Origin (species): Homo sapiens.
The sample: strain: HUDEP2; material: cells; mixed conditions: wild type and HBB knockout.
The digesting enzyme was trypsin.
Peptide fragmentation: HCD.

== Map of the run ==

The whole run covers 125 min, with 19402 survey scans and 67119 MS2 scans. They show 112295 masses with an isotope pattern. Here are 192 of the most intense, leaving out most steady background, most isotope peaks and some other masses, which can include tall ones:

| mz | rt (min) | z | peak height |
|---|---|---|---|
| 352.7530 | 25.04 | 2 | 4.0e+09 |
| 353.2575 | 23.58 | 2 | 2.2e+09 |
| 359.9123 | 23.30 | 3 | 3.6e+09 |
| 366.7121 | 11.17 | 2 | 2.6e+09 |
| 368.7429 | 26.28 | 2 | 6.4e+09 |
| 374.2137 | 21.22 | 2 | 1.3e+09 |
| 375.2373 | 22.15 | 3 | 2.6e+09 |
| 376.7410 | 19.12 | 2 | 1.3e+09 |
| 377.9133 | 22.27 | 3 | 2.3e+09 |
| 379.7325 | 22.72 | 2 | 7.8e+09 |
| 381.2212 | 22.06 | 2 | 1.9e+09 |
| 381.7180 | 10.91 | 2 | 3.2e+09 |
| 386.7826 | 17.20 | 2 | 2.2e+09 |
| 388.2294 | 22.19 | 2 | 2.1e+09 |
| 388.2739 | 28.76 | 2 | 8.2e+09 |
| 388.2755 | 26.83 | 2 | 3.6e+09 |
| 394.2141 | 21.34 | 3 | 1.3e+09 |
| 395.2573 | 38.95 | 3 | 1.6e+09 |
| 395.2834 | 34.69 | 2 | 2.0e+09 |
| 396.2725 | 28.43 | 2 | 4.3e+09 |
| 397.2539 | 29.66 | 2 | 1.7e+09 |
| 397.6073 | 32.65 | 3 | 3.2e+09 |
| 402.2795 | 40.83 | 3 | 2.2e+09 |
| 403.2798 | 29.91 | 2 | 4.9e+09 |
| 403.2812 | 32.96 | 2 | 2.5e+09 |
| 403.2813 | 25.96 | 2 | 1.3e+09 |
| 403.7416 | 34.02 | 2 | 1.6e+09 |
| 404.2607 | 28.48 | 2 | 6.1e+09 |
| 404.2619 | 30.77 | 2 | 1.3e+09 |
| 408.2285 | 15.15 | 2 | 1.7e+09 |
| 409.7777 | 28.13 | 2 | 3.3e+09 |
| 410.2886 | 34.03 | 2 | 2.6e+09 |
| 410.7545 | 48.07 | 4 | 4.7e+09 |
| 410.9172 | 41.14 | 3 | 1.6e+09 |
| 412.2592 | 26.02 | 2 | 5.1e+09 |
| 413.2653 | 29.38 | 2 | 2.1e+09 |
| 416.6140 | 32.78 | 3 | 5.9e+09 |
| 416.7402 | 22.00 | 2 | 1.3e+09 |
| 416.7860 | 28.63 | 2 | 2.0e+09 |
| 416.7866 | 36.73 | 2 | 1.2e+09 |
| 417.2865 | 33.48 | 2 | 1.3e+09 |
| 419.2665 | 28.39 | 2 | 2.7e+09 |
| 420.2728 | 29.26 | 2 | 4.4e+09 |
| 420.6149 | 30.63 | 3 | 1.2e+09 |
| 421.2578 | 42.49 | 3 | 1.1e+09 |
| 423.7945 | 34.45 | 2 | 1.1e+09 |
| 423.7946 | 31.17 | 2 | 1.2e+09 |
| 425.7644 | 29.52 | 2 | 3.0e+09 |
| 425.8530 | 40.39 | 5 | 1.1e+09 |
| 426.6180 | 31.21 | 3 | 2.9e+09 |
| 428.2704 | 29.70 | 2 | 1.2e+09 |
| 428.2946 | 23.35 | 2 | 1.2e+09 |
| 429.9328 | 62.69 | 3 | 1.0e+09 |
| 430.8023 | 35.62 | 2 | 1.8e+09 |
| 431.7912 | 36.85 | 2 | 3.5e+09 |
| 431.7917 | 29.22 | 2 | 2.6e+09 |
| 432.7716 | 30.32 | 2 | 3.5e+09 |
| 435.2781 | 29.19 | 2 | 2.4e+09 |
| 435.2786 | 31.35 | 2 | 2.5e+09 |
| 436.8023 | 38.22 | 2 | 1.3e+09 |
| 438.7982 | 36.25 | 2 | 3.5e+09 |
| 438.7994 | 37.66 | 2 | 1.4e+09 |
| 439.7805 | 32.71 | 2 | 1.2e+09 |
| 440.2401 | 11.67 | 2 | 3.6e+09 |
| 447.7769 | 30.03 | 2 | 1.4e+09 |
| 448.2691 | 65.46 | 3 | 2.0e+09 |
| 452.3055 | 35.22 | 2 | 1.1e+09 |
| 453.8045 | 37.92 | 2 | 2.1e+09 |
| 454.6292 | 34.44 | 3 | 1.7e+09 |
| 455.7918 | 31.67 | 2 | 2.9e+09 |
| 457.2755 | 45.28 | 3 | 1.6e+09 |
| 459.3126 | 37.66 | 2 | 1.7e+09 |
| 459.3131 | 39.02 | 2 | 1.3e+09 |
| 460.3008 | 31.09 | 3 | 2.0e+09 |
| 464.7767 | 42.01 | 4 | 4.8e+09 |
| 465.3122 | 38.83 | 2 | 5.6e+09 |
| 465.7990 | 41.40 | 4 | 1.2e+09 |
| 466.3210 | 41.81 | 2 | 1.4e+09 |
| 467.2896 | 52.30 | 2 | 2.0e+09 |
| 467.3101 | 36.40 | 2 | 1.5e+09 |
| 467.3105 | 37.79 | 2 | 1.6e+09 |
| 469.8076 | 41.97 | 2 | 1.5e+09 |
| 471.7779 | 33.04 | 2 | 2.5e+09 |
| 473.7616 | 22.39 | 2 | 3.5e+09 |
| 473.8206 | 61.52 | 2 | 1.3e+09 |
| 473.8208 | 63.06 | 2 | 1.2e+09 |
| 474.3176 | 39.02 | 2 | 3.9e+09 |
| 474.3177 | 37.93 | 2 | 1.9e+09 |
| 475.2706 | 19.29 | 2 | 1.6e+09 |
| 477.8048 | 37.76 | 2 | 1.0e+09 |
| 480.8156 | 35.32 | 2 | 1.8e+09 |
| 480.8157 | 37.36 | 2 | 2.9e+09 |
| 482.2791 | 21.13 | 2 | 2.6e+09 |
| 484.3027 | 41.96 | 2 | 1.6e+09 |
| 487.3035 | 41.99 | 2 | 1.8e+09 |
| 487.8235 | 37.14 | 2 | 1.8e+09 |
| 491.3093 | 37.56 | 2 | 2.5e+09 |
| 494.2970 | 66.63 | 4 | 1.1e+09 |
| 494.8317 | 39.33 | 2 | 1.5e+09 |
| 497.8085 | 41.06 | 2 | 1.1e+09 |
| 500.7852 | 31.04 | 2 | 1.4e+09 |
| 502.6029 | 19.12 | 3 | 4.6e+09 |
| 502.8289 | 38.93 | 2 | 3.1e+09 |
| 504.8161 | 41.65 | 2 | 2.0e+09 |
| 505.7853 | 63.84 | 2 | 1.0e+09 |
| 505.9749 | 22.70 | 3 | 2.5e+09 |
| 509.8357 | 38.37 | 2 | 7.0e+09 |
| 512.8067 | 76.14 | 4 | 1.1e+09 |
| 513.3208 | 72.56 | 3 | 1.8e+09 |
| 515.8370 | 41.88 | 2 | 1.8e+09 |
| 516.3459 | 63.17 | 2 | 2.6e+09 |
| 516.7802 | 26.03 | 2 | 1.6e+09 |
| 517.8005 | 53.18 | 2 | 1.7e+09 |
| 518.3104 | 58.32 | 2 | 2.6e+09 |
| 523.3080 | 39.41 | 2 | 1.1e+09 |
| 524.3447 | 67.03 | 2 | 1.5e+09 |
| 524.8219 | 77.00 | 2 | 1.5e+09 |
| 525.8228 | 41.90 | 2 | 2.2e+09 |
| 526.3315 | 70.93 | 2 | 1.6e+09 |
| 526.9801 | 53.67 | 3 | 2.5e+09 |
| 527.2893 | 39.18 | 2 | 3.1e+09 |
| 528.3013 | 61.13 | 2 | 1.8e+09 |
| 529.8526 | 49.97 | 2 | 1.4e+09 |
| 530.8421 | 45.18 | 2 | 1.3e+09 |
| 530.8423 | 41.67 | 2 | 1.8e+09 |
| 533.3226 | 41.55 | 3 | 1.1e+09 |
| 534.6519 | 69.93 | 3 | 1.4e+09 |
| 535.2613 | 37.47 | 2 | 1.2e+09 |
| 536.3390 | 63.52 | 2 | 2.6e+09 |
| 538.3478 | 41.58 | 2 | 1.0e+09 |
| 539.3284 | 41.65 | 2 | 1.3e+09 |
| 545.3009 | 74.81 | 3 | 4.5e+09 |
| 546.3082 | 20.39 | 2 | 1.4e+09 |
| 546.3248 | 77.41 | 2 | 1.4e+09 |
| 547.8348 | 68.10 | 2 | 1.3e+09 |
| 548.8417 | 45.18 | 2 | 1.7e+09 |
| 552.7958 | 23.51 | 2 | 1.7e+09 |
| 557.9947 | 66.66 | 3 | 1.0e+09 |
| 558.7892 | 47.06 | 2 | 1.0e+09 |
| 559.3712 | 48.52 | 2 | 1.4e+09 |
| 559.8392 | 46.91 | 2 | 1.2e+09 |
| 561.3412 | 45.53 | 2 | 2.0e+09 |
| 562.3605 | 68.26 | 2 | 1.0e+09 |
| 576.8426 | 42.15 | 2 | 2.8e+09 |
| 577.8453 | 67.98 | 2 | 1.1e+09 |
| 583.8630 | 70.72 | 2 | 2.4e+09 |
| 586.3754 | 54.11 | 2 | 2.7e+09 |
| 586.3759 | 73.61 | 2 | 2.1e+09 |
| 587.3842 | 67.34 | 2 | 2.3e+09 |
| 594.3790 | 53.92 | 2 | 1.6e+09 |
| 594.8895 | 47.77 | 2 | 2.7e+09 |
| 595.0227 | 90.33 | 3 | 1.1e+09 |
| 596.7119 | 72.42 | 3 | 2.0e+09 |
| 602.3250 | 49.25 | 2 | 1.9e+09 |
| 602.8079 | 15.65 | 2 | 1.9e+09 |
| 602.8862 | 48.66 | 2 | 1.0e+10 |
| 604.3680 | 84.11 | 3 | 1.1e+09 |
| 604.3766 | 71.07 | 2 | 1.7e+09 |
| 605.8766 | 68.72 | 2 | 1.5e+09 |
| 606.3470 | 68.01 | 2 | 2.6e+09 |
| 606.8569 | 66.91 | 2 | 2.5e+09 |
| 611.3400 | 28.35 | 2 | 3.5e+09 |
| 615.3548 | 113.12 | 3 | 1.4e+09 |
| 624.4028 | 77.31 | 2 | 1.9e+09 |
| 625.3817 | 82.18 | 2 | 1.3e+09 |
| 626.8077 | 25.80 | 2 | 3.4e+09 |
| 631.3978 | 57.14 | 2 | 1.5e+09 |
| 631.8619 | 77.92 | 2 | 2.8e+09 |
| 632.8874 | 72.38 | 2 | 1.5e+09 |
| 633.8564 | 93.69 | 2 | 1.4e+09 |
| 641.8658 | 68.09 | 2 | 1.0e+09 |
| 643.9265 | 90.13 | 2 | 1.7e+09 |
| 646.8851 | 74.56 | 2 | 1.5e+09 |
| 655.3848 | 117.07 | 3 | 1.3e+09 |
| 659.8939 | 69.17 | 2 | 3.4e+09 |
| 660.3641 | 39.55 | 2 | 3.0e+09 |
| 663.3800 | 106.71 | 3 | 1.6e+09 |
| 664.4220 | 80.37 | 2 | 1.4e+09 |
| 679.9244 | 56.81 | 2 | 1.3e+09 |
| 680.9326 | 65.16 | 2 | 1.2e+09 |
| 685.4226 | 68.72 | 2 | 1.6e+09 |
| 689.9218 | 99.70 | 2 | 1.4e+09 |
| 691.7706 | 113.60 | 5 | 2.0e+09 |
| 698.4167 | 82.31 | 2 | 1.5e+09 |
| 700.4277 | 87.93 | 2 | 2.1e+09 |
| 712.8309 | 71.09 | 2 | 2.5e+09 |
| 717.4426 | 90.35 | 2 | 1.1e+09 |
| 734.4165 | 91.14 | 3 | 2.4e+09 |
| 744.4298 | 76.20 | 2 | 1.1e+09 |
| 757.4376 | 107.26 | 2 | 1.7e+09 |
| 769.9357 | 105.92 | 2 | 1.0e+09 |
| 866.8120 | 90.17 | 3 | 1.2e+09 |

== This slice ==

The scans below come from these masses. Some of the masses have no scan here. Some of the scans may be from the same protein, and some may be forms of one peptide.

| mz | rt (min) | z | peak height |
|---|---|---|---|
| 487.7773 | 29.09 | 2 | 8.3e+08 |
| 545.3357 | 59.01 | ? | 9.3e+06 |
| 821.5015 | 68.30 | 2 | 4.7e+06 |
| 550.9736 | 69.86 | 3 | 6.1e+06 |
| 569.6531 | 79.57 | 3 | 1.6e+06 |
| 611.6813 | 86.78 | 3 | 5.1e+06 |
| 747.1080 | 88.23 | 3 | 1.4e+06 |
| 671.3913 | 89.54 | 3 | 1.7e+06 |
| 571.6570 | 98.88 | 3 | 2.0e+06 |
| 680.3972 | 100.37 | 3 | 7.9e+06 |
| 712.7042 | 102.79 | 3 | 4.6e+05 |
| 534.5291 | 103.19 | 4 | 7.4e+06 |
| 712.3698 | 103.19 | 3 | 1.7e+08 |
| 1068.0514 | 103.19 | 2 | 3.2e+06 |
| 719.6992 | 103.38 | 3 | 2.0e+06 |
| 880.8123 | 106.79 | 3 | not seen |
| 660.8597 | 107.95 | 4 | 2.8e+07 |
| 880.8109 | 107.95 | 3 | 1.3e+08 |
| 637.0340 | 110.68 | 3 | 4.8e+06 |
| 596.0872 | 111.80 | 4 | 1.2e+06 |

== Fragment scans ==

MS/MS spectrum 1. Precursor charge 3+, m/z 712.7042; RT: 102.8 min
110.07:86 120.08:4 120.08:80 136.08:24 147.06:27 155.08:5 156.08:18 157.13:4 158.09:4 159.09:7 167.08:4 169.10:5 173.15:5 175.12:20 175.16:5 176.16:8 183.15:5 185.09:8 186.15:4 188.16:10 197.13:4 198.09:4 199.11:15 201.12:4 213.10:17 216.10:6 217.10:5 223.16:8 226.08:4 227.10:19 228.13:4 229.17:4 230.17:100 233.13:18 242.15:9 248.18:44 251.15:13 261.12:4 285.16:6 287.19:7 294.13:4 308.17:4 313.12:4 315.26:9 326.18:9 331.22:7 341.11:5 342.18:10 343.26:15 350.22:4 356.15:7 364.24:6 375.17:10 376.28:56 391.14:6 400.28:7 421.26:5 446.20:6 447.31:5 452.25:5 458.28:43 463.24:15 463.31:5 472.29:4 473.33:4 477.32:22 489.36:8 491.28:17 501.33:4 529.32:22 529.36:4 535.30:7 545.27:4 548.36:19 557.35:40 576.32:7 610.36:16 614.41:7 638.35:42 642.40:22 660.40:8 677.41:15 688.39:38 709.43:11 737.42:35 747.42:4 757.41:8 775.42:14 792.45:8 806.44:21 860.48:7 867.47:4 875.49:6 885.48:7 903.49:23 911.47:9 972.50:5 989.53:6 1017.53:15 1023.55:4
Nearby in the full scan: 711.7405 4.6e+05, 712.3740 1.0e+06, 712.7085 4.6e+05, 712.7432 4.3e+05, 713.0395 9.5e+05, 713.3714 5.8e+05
Match: [+229.1629]-GFGFVC[+71.0371]FSSPEEATK[+229.1629] isolated at M+1 [fairly high, 90%]
Ion assignments:
- 120.08: imm(F)
- 230.17: cleaved tag
- 287.19: b1
- 356.15: int(PEE)
- 376.28: y1
- 452.25: y6^2+
- 477.32: y2
- 491.28: b3
- 548.36: y3
- 610.36: a4
- 638.35: b4
- 677.41: y4
- 709.43: a5
- 737.42: b5
- 806.44: y5
- 903.49: y6
- 911.47: b6

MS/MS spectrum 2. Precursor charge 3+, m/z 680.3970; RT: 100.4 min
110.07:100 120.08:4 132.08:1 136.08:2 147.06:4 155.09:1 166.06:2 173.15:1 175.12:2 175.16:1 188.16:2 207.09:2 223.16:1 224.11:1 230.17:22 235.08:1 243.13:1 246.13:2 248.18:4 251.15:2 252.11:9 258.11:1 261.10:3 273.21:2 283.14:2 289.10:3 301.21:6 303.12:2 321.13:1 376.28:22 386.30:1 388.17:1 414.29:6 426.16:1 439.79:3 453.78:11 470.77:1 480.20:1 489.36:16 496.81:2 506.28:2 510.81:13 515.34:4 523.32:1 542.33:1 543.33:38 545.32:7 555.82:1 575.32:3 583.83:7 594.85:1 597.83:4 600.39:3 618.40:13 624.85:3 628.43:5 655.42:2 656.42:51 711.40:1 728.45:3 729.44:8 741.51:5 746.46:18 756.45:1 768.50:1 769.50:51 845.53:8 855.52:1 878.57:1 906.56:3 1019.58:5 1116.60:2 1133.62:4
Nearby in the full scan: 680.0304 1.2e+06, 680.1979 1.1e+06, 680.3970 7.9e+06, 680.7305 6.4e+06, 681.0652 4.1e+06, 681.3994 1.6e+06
Match: [+229.1629]-ALELLHNC[+71.0371]VQELK[+229.1629] [fairly high, 90%]
Ion assignments:
- 110.07: imm(H)
- 223.16: int(LH-CO)
- 224.11: int(HN-CO)
- 230.17: cleaved tag
- 243.13: int(LE)
- 251.15: int(LH)
- 252.11: int(HN)
- 258.11: int(QE)
- 261.10: int(NC[+71.0371]-CO)
- 273.21: a1
- 289.10: int(NC[+71.0371])
- 301.21: b1
- 376.28: y1
- 386.30: a2
- 388.17: int(NC[+71.0371]V)
- 414.29: b2
- 426.16: int(HNC[+71.0371])
- 453.78: b6^2+
- 489.36: y2
- 510.81: b7^2+
- 515.34: a3
- 543.33: b3
- 597.83: b8^2+
- 600.39: y3-H2O
- 618.40: y3
- 628.43: a4
- 656.42: b4
- 711.40: b10^2+
- 728.45: y4-H2O
- 729.44: y4-NH3
- 741.51: a5
- 746.46: y4
- 769.50: b5
- 845.53: y5
- 878.57: a6
- 906.56: b6
- 1019.58: y6
- 1116.60: y7-NH3
- 1133.62: y7

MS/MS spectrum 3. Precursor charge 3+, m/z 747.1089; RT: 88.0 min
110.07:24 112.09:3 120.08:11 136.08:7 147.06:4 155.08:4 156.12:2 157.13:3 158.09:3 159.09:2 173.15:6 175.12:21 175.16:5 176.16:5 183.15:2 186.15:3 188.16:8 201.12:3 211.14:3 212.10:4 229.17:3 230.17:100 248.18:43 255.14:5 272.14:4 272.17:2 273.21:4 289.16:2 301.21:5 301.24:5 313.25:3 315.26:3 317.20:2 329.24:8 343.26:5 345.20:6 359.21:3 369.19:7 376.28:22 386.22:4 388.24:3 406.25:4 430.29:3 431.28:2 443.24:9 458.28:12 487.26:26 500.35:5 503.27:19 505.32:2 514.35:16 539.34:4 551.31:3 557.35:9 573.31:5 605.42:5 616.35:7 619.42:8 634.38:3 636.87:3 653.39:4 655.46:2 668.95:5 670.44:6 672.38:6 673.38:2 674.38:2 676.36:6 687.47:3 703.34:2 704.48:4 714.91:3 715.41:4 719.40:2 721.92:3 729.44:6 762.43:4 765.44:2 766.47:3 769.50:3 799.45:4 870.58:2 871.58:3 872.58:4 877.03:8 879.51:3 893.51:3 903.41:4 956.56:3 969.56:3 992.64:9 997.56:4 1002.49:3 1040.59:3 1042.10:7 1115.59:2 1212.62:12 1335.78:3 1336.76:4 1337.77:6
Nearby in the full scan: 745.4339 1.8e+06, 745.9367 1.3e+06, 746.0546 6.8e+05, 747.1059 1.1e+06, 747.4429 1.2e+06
Match: [TMT6plex]-VEVIK[TMT6plex]PLVAETDTPNR [high, 99%]
Ion assignments:
- 112.09: imm(R-NH3)
- 158.09: y1-NH3
- 175.12: y1
- 230.17: cleaved tag
- 272.14: y2-NH3
- 289.16: y2
- 301.24: a1
- 329.24: b1
- 369.19: y3-NH3
- 386.22: y3
- 430.29: a2
- 458.28: b2
- 487.26: y4
- 514.35: b5^2+
- 539.34: b3-H2O
- 557.35: b3
- 619.42: b7^2+
- 668.95: b8^2+
- 670.44: b4
- 703.34: y6
- 704.48: b9^2+
- 877.03: b12^2+
- 903.41: y8
- 1002.49: y9
- 1212.62: y11

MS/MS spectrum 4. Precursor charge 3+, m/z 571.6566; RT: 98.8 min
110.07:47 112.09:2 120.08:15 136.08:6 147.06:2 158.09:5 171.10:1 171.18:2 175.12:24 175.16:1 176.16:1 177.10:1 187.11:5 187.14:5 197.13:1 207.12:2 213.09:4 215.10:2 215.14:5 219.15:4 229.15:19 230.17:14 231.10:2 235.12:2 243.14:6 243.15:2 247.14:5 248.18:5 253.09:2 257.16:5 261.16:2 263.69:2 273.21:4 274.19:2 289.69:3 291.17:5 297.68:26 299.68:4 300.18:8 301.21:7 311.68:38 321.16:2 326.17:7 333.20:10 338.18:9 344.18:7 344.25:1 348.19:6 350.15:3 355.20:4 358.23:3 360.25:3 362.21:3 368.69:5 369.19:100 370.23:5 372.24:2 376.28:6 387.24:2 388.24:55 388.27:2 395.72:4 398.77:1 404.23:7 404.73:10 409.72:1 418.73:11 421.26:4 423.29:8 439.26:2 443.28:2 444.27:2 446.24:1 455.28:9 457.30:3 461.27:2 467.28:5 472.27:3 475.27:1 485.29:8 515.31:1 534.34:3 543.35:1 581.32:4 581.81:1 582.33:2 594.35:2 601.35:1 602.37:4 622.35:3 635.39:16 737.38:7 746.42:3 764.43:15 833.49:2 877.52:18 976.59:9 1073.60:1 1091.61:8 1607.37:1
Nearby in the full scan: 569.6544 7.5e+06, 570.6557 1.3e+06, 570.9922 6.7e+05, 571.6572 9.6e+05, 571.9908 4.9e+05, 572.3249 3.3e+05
Match: [TMT6plex]-ASPHDVLETIFVR [high, 99%]
Ion assignments:
- 110.07: imm(H)
- 112.09: imm(R-NH3)
- 120.08: imm(F)
- 158.09: y1-NH3
- 175.12: y1
- 187.11: int(DV-CO)
- 187.14: int(TI-CO)
- 197.13: int(TI-H2O)
- 207.12: int(PH-CO)
- 213.09: int(ET-H2O)
- 215.10: int(DV)
- 215.14: int(TI)
- 219.15: int(FV-CO)
- 230.17: cleaved tag
- 231.10: int(ET)
- 235.12: int(PH)
- 243.14: int(LE)
- 247.14: int(FV)
- 253.09: int(HD)
- 257.16: y2-NH3
- 261.16: int(IF)
- 273.21: a1
- 274.19: y2
- 301.21: b1
- 311.68: b4^2+
- 326.17: int(LET-H2O)
- 344.18: int(LET)
- 350.15: int(PHD)
- 360.25: a2
- 362.21: int(TIF)
- 369.19: b5^2+
- 370.23: b2-H2O
- 388.24: b2
- 404.23: y3-NH3
- 409.72: b6-H2O^2+
- 418.73: b6^2+
- 421.26: y3
- 439.26: y7^2+
- 457.30: a3
- 461.27: int(TIFV)
- 467.28: b3-H2O
- 475.27: b7^2+
- 485.29: b3
- 534.34: y4
- 594.35: a4
- 622.35: b4
- 635.39: y5
- 737.38: b5
- 746.42: y6-H2O
- 764.43: y6
- 877.52: y7
- 976.59: y8
- 1073.60: y9-H2O
- 1091.61: y9

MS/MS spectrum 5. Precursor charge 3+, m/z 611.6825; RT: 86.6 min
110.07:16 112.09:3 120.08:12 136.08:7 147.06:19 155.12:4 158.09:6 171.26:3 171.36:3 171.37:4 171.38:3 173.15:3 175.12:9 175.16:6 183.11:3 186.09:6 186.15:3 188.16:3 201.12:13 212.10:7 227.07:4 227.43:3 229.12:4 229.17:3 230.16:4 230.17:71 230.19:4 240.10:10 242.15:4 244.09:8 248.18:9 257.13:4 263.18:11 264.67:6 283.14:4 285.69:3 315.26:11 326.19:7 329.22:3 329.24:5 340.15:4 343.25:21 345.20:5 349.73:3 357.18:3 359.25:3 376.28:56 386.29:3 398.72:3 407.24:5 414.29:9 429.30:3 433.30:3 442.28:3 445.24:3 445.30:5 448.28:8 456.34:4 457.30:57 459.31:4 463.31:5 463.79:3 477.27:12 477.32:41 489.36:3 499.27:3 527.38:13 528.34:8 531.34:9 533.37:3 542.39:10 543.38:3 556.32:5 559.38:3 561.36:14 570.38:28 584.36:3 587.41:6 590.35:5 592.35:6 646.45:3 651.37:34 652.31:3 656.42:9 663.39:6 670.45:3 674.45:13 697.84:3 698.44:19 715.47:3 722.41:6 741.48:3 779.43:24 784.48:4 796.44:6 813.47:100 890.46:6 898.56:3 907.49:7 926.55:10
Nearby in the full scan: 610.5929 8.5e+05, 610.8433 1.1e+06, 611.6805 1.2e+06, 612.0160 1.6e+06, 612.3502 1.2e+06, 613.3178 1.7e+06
Match: [+229.1629]-INLQDLQGAC[+71.0371]TK[+229.1629] [fairly high, 90%]
Ion assignments:
- 158.09: int(QG-CO)
- 186.09: int(QG)
- 201.12: int(DL-CO)
- 229.12: int(DL)
- 230.17: cleaved tag
- 242.15: int(LQ)
- 244.09: int(QD)
- 257.13: int(QGA)
- 315.26: a1
- 326.19: y3^2+
- 343.25: b1
- 357.18: int(LQD)
- 359.25: y1-NH3
- 376.28: y1
- 429.30: a2
- 445.24: y6-H2O^2+
- 457.30: b2
- 459.31: y2-H2O
- 477.32: y2
- 542.39: a3
- 570.38: b3
- 651.37: y3
- 670.45: a4
- 698.44: b4
- 722.41: y4
- 779.43: y5
- 796.44: b5-NH3
- 813.47: b5
- 890.46: y6-NH3
- 898.56: a6
- 907.49: y6
- 926.55: b6

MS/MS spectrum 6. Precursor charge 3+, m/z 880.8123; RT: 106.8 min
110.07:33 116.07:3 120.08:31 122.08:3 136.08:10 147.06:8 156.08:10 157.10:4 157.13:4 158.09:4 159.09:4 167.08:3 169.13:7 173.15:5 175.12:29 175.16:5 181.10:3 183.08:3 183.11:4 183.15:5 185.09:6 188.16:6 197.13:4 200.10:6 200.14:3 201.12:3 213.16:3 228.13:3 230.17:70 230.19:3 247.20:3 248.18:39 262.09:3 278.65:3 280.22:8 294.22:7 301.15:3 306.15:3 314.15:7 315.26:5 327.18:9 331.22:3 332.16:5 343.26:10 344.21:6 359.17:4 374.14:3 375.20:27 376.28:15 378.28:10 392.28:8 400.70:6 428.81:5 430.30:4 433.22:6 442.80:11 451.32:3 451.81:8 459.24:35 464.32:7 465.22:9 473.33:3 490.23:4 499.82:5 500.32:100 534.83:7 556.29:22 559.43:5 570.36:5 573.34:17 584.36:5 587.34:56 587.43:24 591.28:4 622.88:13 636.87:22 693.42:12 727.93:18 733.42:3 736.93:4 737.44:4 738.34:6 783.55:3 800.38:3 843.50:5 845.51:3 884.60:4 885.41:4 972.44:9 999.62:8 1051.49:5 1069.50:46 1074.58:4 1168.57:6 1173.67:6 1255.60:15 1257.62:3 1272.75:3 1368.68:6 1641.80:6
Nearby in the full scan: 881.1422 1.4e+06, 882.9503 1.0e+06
Match: [+229.1629]-K[+229.1629]PVTDC[+71.0371]VISVPSFFTDAER [fairly high, 90%]
Ion assignments:
- 120.08: imm(F)
- 157.10: int(PS-CO)
- 158.09: y1-NH3
- 167.08: int(PS-H2O)
- 169.13: int(PV-CO)
- 175.12: y1
- 183.11: int(VT-H2O)
- 185.09: int(PS)
- 197.13: int(PV)
- 201.12: int(VT)
- 213.16: int(VI)
- 230.17: cleaved tag
- 294.22: b1^2+
- 314.15: int(PSF-H2O)
- 332.16: int(PSF)
- 375.20: y3
- 392.28: b3^2+
- 442.80: b4^2+
- 490.23: y4
- 500.32: b5^2+
- 559.43: a1
- 587.34: b6^2+
- 587.43: b1
- 591.28: y5
- 636.87: b7^2+
- 693.42: b8^2+
- 727.93: b9-H2O^2+
- 736.93: b9^2+
- 737.44: b9^2+ isotope
- 738.34: y6
- 783.55: b3
- 884.60: b4
- 885.41: y7
- 972.44: y8
- 999.62: b5
- 1051.49: y9-H2O
- 1069.50: y9
- 1168.57: y10
- 1173.67: b6
- 1255.60: y11
- 1272.75: b7
- 1368.68: y12
- 1641.80: y14

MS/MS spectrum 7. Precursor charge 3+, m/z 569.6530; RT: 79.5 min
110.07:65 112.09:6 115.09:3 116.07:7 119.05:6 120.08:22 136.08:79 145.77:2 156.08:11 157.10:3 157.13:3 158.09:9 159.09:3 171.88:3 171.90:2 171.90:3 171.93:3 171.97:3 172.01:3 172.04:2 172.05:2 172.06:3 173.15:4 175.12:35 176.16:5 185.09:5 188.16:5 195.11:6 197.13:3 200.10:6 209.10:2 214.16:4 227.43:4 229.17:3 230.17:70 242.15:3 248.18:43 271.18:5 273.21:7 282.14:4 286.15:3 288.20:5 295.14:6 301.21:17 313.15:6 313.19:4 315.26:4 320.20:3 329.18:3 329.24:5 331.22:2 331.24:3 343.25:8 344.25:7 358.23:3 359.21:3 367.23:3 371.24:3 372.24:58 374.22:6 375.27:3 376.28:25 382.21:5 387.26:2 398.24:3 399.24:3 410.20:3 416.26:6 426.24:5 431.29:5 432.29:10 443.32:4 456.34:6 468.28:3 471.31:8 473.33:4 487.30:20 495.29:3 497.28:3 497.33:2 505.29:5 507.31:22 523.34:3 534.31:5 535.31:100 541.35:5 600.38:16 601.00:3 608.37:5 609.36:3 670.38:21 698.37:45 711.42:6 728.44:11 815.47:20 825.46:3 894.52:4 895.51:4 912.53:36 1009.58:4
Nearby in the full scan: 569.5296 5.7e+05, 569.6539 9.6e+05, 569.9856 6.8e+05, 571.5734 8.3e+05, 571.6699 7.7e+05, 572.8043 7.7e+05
Match: [TMT6plex]-AAYYPPSQIAQLR [high, 99%]
Ion assignments:
- 112.09: imm(R-NH3)
- 136.08: imm(Y)
- 157.10: int(PS-CO)
- 158.09: y1-NH3
- 175.12: y1
- 185.09: int(PS)
- 195.11: int(PP)
- 200.10: int(AQ)
- 214.16: int(QI-CO)
- 230.17: cleaved tag
- 242.15: int(QI)
- 271.18: y2-NH3
- 273.21: a1
- 282.14: int(PPS)
- 288.20: y2
- 295.14: int(PSQ-H2O)
- 301.21: b1
- 313.15: int(PSQ)
- 313.19: int(QIA)
- 329.18: int(SQI)
- 344.25: a2
- 372.24: b2
- 399.24: y3-NH3
- 410.20: int(PPSQ)
- 416.26: y3
- 426.24: int(PSQI)
- 487.30: y4
- 497.28: int(PSQIA)
- 505.29: y9^2+
- 507.31: a3
- 535.31: b3
- 600.38: y5
- 670.38: a4
- 698.37: b4
- 711.42: y6-NH3
- 728.44: y6
- 815.47: y7
- 894.52: y8-H2O
- 895.51: y8-NH3
- 912.53: y8
- 1009.58: y9

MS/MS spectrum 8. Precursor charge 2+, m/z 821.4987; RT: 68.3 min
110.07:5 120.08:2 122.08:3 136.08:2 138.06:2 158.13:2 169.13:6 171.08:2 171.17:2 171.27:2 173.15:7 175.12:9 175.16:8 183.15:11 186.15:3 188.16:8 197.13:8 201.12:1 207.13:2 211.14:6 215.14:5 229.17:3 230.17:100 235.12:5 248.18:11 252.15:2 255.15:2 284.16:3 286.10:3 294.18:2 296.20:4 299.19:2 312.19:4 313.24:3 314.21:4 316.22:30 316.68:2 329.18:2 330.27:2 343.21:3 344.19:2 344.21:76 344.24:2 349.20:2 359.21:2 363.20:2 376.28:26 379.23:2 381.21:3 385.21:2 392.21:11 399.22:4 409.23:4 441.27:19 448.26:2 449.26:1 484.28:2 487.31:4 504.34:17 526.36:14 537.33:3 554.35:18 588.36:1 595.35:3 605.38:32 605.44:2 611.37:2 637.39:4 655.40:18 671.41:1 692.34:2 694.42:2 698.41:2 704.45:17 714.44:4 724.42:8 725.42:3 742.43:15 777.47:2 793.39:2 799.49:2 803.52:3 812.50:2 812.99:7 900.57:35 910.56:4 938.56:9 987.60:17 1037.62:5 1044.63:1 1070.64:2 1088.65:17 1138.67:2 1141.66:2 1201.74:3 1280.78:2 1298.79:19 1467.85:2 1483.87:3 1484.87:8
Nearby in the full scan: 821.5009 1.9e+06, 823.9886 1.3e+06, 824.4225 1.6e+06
Match: [TMT6plex]-NPITSPVVTQK[TMT6plex] [high, 99%]
Ion assignments:
- 169.13: int(PV-CO)
- 183.15: int(PI-CO)
- 197.13: int(PV)
- 201.12: int(VT)
- 211.14: int(PI)
- 215.14: int(IT)
- 230.17: cleaved tag
- 284.16: int(SPV)
- 294.18: int(PIT-H2O)
- 296.20: int(PVV)
- 312.19: int(PIT)
- 316.22: a1
- 329.18: int(VTQ)
- 344.21: b1
- 376.28: y1
- 385.21: int(TSPV)
- 399.22: int(PITS)
- 441.27: b2
- 487.31: y2-NH3
- 504.34: y2
- 526.36: a3
- 537.33: b3-NH3
- 554.35: b3
- 595.35: int(PITSPV)
- 605.38: y3
- 637.39: b4-H2O
- 655.40: b4
- 704.45: y4
- 714.44: a5
- 724.42: b5-H2O
- 742.43: b5
- 803.52: y5
- 812.50: prec-H2O^2+
- 812.99: prec-NH3^2+
- 900.57: y6
- 910.56: a7
- 938.56: b7
- 987.60: y7
- 1037.62: b8
- 1070.64: y8-H2O
- 1088.65: y8
- 1138.67: b9
- 1201.74: y9
- 1280.78: y10-H2O
- 1298.79: y10

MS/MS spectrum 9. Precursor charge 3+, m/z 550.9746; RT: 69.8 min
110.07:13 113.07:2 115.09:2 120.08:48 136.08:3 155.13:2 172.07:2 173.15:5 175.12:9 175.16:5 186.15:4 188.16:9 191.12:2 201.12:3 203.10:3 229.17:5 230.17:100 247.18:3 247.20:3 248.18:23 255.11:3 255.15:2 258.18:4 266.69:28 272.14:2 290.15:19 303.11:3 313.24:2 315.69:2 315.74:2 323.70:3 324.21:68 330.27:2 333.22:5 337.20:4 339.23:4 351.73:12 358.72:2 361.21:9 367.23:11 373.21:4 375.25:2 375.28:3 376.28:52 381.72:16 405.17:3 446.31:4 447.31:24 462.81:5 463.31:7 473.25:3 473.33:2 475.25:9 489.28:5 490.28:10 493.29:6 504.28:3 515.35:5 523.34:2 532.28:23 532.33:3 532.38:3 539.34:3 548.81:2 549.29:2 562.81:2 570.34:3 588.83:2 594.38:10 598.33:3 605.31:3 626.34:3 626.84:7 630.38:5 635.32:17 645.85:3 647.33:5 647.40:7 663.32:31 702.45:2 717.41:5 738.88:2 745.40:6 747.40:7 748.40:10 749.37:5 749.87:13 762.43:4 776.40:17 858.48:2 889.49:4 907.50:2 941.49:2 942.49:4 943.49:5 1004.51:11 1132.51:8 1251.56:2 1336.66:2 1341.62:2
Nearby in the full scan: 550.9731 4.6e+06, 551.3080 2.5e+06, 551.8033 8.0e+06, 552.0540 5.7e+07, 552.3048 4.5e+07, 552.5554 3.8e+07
Match: [TMT6plex]-MNGMLLN[Deamidated]DRK[TMT6plex] [high, 99%]
Ion assignments:
- 230.17: cleaved tag
- 258.18: y2-NH3^2+
- 266.69: y2^2+
- 303.11: int(NGM)
- 315.69: y3-NH3^2+
- 324.21: y3^2+
- 333.22: a1
- 361.21: b1
- 373.21: y4-NH3^2+
- 376.28: y1
- 381.72: y4^2+
- 475.25: b2
- 504.28: a3
- 515.35: y2-NH3
- 532.28: b3
- 532.38: y2
- 588.83: y8^2+
- 630.38: y3-NH3
- 635.32: a4
- 645.85: y9^2+
- 647.40: y3
- 663.32: b4
- 745.40: y4-NH3
- 762.43: y4
- 776.40: b5
- 858.48: y5-NH3
- 889.49: b6
- 1004.51: b7

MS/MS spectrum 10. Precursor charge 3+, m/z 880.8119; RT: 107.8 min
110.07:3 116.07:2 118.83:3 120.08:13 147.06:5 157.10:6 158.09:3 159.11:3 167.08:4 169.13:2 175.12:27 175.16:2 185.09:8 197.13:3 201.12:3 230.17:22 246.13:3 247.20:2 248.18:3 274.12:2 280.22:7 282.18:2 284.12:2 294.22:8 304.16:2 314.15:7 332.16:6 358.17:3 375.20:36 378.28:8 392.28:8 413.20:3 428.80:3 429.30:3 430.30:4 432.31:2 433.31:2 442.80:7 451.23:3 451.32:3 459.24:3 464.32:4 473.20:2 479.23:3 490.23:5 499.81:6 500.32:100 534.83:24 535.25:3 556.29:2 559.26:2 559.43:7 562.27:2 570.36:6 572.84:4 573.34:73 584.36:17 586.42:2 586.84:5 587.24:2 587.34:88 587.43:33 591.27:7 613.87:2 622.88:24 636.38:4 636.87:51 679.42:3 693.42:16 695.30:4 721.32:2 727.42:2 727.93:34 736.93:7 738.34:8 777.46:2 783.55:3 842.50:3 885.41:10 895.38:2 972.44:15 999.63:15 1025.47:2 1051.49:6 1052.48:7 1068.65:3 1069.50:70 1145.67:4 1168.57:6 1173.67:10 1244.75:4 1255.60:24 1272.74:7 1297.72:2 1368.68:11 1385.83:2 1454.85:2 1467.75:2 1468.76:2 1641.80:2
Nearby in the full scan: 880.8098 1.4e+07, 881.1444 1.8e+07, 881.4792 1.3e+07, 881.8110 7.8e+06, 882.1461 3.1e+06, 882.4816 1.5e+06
Same precursor as scan 6. Shared peaks include that scan's y6, y7, y8, y9, y10, y11, y12 and y14.
Match: [+229.1629]-K[+229.1629]PVTDC[+71.0371]VISVPSFFTDAER [fairly high, 90%]
Ion assignments:
- 120.08: imm(F)
- 157.10: int(PS-CO)
- 158.09: y1-NH3
- 167.08: int(PS-H2O)
- 169.13: int(PV-CO)
- 175.12: y1
- 185.09: int(PS)
- 197.13: int(PV)
- 201.12: int(VT)
- 230.17: cleaved tag
- 246.13: int(C[+71.0371]V-CO)
- 274.12: int(C[+71.0371]V)
- 294.22: b1^2+
- 304.16: y2
- 314.15: int(PSF-H2O)
- 332.16: int(PSF)
- 358.17: y3-NH3
- 375.20: y3
- 392.28: b3^2+
- 413.20: int(PVTD)
- 442.80: b4^2+
- 473.20: y4-NH3
- 479.23: int(PSFF)
- 490.23: y4
- 500.32: b5^2+
- 535.25: y9^2+
- 559.43: a1
- 587.34: b6^2+
- 587.43: b1
- 591.27: y5
- 636.87: b7^2+
- 693.42: b8^2+
- 695.30: int(PSFFTD)
- 721.32: y6-NH3
- 727.93: b9-H2O^2+
- 736.93: b9^2+
- 738.34: y6
- 777.46: b10-H2O^2+
- 783.55: b3
- 885.41: y7
- 972.44: y8
- 999.63: b5
- 1051.49: y9-H2O
- 1052.48: y9-NH3
- 1069.50: y9
- 1145.67: a6
- 1168.57: y10
- 1173.67: b6
- 1244.75: a7
- 1255.60: y11
- 1272.74: b7
- 1368.68: y12
- 1385.83: b8
- 1454.85: b9-H2O
- 1467.75: y13
- 1468.76: y13 isotope
- 1641.80: y14

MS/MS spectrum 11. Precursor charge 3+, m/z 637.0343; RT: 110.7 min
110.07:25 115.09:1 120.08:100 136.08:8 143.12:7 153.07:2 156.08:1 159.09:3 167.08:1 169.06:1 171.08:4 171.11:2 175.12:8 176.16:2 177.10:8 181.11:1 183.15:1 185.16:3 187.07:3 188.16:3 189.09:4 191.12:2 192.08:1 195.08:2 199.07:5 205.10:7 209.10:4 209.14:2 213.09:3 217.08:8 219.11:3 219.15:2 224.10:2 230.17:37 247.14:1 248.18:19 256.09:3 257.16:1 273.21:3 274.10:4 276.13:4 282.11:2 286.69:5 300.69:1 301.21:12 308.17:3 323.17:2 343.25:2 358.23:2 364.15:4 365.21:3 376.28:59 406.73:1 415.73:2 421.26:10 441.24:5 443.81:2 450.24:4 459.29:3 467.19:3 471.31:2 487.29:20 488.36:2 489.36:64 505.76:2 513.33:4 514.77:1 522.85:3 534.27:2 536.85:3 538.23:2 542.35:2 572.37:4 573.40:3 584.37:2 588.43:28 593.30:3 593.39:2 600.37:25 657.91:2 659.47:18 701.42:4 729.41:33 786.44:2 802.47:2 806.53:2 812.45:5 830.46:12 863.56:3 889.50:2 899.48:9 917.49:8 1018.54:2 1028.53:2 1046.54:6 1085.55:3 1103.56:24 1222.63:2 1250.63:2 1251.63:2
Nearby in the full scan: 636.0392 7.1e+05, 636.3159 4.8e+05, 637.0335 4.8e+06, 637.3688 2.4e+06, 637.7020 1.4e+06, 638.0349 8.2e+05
Match: [TMT6plex]-AWLETSEGFAVIK[TMT6plex] [high, 99%]
Ion assignments:
- 120.08: imm(F)
- 143.12: int(AV-CO)
- 159.09: imm(W)
- 169.06: int(EG-H2O)
- 171.08: int(TS-H2O)
- 171.11: int(AV)
- 177.10: int(GF-CO)
- 187.07: int(EG)
- 189.09: int(TS)
- 191.12: int(FA-CO)
- 199.07: int(SE-H2O)
- 205.10: int(GF)
- 217.08: int(SE)
- 219.11: int(FA)
- 230.17: cleaved tag
- 256.09: int(SEG-H2O)
- 273.21: a1
- 274.10: int(SEG)
- 276.13: int(GFA)
- 301.21: b1
- 376.28: y1
- 459.29: a2
- 487.29: b2
- 489.36: y2
- 572.37: a3
- 588.43: y3
- 600.37: b3
- 659.47: y4
- 701.42: a4
- 729.41: b4
- 802.47: a5
- 806.53: y5
- 812.45: b5-H2O
- 830.46: b5
- 863.56: y6
- 889.50: a6
- 899.48: b6-H2O
- 917.49: b6
- 1018.54: a7
- 1028.53: b7-H2O
- 1046.54: b7
- 1085.55: b8-H2O
- 1103.56: b8
- 1222.63: a9
- 1250.63: b9
- 1251.63: b9 isotope

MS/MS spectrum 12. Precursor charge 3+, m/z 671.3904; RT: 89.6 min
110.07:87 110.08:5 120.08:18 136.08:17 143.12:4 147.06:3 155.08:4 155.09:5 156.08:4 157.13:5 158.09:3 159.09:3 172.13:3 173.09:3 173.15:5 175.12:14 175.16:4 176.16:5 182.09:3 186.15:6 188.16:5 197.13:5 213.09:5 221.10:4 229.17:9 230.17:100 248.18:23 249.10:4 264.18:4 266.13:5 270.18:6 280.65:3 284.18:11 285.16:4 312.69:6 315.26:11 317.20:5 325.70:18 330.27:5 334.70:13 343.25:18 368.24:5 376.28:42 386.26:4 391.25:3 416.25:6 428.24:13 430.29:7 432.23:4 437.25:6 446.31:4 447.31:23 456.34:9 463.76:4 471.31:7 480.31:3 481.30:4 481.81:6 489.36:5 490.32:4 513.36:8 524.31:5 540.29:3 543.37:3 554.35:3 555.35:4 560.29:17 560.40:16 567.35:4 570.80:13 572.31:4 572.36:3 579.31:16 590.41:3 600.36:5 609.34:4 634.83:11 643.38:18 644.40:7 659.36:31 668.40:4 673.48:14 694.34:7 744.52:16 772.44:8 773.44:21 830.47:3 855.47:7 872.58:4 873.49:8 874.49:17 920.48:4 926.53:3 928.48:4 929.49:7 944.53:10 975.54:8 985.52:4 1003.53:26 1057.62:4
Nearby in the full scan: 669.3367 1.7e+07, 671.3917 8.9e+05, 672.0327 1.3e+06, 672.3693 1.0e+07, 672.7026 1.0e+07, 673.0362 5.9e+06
Match: [TMT6plex]-LLGMETEHQALLAK[TMT6plex] [high, 99%]
Ion assignments:
- 110.07: imm(H)
- 230.17: cleaved tag
- 315.26: a1
- 343.25: b1
- 376.28: y1
- 430.29: y2-NH3
- 447.31: y2
- 456.34: b2
- 513.36: b3
- 543.37: y3-NH3
- 560.40: y3
- 570.80: b8^2+
- 634.83: b9^2+
- 644.40: b4
- 673.48: y4
- 744.52: y5
- 773.44: b5
- 872.58: y6
- 874.49: b6
- 975.54: a7
- 985.52: b7-H2O
- 1003.53: b7

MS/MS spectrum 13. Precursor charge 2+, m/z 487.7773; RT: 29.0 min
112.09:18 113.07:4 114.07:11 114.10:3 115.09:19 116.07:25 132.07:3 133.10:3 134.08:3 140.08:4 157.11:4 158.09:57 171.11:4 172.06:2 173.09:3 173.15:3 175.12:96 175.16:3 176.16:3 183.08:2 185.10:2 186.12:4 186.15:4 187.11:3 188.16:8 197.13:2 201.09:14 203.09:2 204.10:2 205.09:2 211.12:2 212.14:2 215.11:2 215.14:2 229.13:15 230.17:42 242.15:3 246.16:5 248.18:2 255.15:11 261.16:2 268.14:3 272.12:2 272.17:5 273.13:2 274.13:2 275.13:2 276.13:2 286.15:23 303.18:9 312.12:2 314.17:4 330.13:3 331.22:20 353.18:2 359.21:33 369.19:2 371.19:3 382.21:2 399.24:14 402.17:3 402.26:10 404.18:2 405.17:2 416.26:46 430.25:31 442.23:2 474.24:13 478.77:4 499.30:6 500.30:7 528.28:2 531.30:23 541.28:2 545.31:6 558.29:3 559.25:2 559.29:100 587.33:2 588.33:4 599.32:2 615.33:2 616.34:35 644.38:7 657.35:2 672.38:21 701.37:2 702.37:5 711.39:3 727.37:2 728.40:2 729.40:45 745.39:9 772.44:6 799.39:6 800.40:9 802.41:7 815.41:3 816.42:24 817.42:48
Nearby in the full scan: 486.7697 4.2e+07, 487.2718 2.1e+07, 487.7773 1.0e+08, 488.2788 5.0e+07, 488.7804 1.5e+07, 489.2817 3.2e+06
Match: [TMT6plex]-EAELGAR [high, 99%]
Ion assignments:
- 112.09: imm(R-NH3)
- 157.11: y1-H2O
- 158.09: y1-NH3
- 171.11: int(LG)
- 173.09: int(AE-CO)
- 175.12: y1
- 183.08: int(AE-H2O)
- 201.09: int(AE)
- 229.13: y2-NH3
- 230.17: cleaved tag
- 242.15: int(LGA)
- 246.16: y2
- 286.15: y3-NH3
- 303.18: y3
- 314.17: int(AEL)
- 331.22: a1
- 359.21: b1
- 371.19: int(AELG)
- 399.24: y4-NH3
- 402.26: a2
- 416.26: y4
- 430.25: b2
- 478.77: prec-H2O^2+
- 528.28: y5-NH3
- 531.30: a3
- 541.28: b3-H2O
- 545.31: y5
- 559.29: b3
- 599.32: y6-NH3
- 616.34: y6
- 644.38: a4
- 672.38: b4
- 711.39: b5-H2O
- 729.40: b5

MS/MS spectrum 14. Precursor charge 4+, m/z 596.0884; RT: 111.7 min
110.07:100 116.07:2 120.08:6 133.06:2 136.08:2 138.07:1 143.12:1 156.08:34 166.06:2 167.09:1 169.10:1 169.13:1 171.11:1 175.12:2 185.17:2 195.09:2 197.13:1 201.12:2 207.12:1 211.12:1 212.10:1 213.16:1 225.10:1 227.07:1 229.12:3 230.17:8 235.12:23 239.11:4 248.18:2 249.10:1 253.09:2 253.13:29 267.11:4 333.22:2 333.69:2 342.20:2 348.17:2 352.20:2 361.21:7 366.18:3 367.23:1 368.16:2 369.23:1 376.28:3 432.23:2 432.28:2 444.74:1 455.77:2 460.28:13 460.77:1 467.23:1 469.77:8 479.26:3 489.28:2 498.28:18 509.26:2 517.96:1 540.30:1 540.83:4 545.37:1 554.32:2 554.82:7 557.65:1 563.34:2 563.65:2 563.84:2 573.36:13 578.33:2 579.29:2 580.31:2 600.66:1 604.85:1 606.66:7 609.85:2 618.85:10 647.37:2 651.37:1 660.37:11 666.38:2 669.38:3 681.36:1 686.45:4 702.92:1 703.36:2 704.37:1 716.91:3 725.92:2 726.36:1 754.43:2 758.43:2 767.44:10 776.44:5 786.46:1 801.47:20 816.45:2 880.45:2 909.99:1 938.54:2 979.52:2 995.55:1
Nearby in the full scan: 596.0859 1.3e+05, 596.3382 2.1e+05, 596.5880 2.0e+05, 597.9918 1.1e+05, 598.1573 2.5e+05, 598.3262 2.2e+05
Match: [TMT6plex]-MVIIDHGLQTLTHEVIVPH [high, 99%]
Ion assignments:
- 110.07: imm(H)
- 138.07: y1-H2O
- 143.12: int(GL-CO)
- 156.08: y1
- 167.09: int(HG-CO)
- 169.13: int(VP-CO)
- 171.11: int(GL)
- 185.17: int(VI-CO)
- 195.09: int(HG)
- 197.13: int(VP)
- 201.12: int(ID-CO)
- 211.12: int(TH-CO)
- 213.16: int(VI)
- 225.10: int(DH-CO)
- 229.12: int(ID)
- 230.17: cleaved tag
- 235.12: y2-H2O
- 239.11: int(TH)
- 249.10: int(HE-H2O)
- 253.09: int(DH)
- 253.13: y2
- 267.11: int(HE)
- 333.22: a1
- 342.20: int(IID)
- 352.20: y3
- 361.21: b1
- 366.18: int(IDH)
- 368.16: int(THE)
- 432.28: a2
- 460.28: b2
- 460.77: b6-H2O^2+
- 467.23: int(THEV)
- 469.77: b6^2+
- 479.26: int(IIDH)
- 489.28: b7-H2O^2+
- 498.28: b7^2+
- 545.37: a3
- 554.82: b8^2+
- 563.65: b13^3+
- 573.36: b3
- 606.66: b14^3+
- 609.85: b9-H2O^2+
- 618.85: b9^2+
- 660.37: b10-H2O^2+
- 669.38: b10^2+
- 686.45: b4
- 716.91: b11-H2O^2+
- 725.92: b11^2+
- 767.44: b12-H2O^2+
- 776.44: b12^2+
- 801.47: b5
- 938.54: b6
- 995.55: b7

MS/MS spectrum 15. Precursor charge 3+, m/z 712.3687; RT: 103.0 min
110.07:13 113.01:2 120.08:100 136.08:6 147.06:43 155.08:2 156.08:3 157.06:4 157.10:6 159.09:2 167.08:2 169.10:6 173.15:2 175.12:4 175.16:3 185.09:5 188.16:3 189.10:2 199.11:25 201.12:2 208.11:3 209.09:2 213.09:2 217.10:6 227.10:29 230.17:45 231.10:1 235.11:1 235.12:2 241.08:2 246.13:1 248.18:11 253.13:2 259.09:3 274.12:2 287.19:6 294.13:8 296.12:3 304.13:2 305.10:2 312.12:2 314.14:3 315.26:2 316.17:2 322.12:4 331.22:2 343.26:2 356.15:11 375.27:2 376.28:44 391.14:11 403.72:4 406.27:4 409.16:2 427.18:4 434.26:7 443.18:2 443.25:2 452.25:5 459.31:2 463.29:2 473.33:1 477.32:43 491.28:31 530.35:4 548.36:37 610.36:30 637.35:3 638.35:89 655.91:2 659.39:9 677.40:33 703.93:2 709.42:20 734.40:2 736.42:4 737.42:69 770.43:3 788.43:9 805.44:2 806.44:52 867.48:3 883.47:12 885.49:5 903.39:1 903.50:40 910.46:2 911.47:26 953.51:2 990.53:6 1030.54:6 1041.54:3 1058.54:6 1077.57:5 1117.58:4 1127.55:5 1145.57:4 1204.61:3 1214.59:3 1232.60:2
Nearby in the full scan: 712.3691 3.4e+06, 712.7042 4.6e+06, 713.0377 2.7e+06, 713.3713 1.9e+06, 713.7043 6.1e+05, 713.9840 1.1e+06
Match: [+229.1629]-GFGFVC[+71.0371]FSSPEEATK[+229.1629] [fairly high, 90%]
Ion assignments:
- 120.08: imm(F)
- 157.10: int(SP-CO)
- 167.08: int(SP-H2O)
- 185.09: int(SP)
- 199.11: int(PE-CO)
- 209.09: int(PE-H2O)
- 217.10: int(FS-H2O)
- 227.10: int(PE)
- 230.17: cleaved tag
- 231.10: int(EE-CO)
- 235.11: int(FS)
- 241.08: int(EE-H2O)
- 246.13: int(VC[+71.0371]-CO)
- 259.09: int(EE)
- 274.12: int(VC[+71.0371])
- 287.19: b1
- 294.13: int(C[+71.0371]F-CO)
- 296.12: int(SPE-H2O)
- 314.14: int(SPE)
- 322.12: int(C[+71.0371]F)
- 356.15: int(PEE)
- 376.28: y1
- 391.14: int(C[+71.0371]FS-H2O)
- 403.72: y5^2+
- 406.27: a2
- 409.16: int(C[+71.0371]FS)
- 427.18: int(PEEA)
- 434.26: b2
- 443.18: int(SPEE)
- 443.25: y6-H2O^2+
- 452.25: y6^2+
- 459.31: y2-H2O
- 463.29: a3
- 477.32: y2
- 491.28: b3
- 530.35: y3-H2O
- 548.36: y3
- 610.36: a4
- 638.35: b4
- 659.39: y4-H2O
- 677.40: y4
- 709.42: a5
- 737.42: b5
- 788.43: y5-H2O
- 806.44: y5
- 883.47: a6
- 885.49: y6-H2O
- 903.50: y6
- 911.47: b6
- 990.53: y7
- 1030.54: a7
- 1058.54: b7
- 1077.57: y8
- 1117.58: a8
- 1127.55: b8-H2O
- 1145.57: b8
- 1204.61: a9
- 1214.59: b9-H2O
- 1232.60: b9

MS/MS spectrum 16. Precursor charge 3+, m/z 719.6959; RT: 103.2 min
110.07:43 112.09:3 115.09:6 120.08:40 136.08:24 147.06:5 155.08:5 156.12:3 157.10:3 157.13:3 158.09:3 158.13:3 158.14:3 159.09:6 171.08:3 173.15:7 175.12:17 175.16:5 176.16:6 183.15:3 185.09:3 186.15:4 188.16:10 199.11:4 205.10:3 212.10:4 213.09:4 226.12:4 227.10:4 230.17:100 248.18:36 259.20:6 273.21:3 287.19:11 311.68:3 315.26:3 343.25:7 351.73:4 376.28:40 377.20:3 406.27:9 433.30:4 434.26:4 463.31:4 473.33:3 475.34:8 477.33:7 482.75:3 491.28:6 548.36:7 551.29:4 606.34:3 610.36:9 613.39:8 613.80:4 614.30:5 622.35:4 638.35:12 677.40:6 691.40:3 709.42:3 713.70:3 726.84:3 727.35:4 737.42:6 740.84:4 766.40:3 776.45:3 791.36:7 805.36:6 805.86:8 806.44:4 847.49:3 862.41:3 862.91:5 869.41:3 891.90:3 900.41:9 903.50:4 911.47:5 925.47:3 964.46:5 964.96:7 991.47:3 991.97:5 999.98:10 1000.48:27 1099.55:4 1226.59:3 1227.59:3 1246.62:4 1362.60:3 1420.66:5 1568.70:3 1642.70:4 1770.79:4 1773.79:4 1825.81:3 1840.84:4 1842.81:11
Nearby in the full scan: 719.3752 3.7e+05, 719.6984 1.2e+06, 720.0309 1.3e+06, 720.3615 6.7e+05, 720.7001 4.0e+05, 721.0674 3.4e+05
Match: no confident match

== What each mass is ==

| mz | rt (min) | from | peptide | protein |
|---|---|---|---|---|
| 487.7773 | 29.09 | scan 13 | [TMT6plex]-EAELGAR | PABPC1 (or a close relative) |
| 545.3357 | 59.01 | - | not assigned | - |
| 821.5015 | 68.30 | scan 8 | [TMT6plex]-NPITSPVVTQK[TMT6plex] | HMGCR |
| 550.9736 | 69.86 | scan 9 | [TMT6plex]-MNGMLLN[Deamidated]DRK[TMT6plex] | PABPC1 (or a close relative) |
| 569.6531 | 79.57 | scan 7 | [TMT6plex]-AAYYPPSQIAQLR | PABPC1 |
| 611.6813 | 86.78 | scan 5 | [+229.1629]-INLQDLQGAC[+71.0371]TK[+229.1629] | HMGCR |
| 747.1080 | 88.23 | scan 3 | [TMT6plex]-VEVIK[TMT6plex]PLVAETDTPNR | HMGCR |
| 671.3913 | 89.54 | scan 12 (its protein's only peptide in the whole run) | [TMT6plex]-LLGMETEHQALLAK[TMT6plex] | TUFT1 (rests on one peptide) |
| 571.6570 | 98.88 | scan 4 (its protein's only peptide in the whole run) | [TMT6plex]-ASPHDVLETIFVR | ATG13 (rests on one peptide) |
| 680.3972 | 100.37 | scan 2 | [+229.1629]-ALELLHNC[+71.0371]VQELK[+229.1629] | TRAPPC10 |
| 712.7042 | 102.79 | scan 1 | [+229.1629]-GFGFVC[+71.0371]FSSPEEATK[+229.1629] isolated at M+1 | PABPC1 (or a close relative) |
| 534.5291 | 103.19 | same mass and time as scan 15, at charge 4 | [+229.1629]-GFGFVC[+71.0371]FSSPEEATK[+229.1629] | PABPC1 (or a close relative) |
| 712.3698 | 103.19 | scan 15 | [+229.1629]-GFGFVC[+71.0371]FSSPEEATK[+229.1629] | PABPC1 (or a close relative) |
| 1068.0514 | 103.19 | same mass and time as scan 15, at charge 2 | [+229.1629]-GFGFVC[+71.0371]FSSPEEATK[+229.1629] | PABPC1 (or a close relative) |
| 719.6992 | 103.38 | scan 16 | not assigned | - |
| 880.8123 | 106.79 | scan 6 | [+229.1629]-K[+229.1629]PVTDC[+71.0371]VISVPSFFTDAER | HSPH1 |
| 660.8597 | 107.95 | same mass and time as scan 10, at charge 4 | [+229.1629]-K[+229.1629]PVTDC[+71.0371]VISVPSFFTDAER | HSPH1 |
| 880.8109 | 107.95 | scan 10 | [+229.1629]-K[+229.1629]PVTDC[+71.0371]VISVPSFFTDAER | HSPH1 |
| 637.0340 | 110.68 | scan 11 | [TMT6plex]-AWLETSEGFAVIK[TMT6plex] | HMGCR |
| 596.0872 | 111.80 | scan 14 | [TMT6plex]-MVIIDHGLQTLTHEVIVPH | ARVCF |

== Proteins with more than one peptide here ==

- Scans 1, 7, 9, 13 and 15: 4 peptides of Polyadenylate-binding protein 1 (PABPC1, P11940). These scans cover residues 158-167, 180-186, 334-348 and 420-432 of its 636 residues. 3 of the peptides could also come from a close relative.
- Scans 3, 5, 8 and 11: 4 peptides of 3-hydroxy-3-methylglutaryl-coenzyme A reductase (HMGCR, P04035). These scans cover residues 352-362, 397-412, 607-619 and 874-885 of its 888 residues.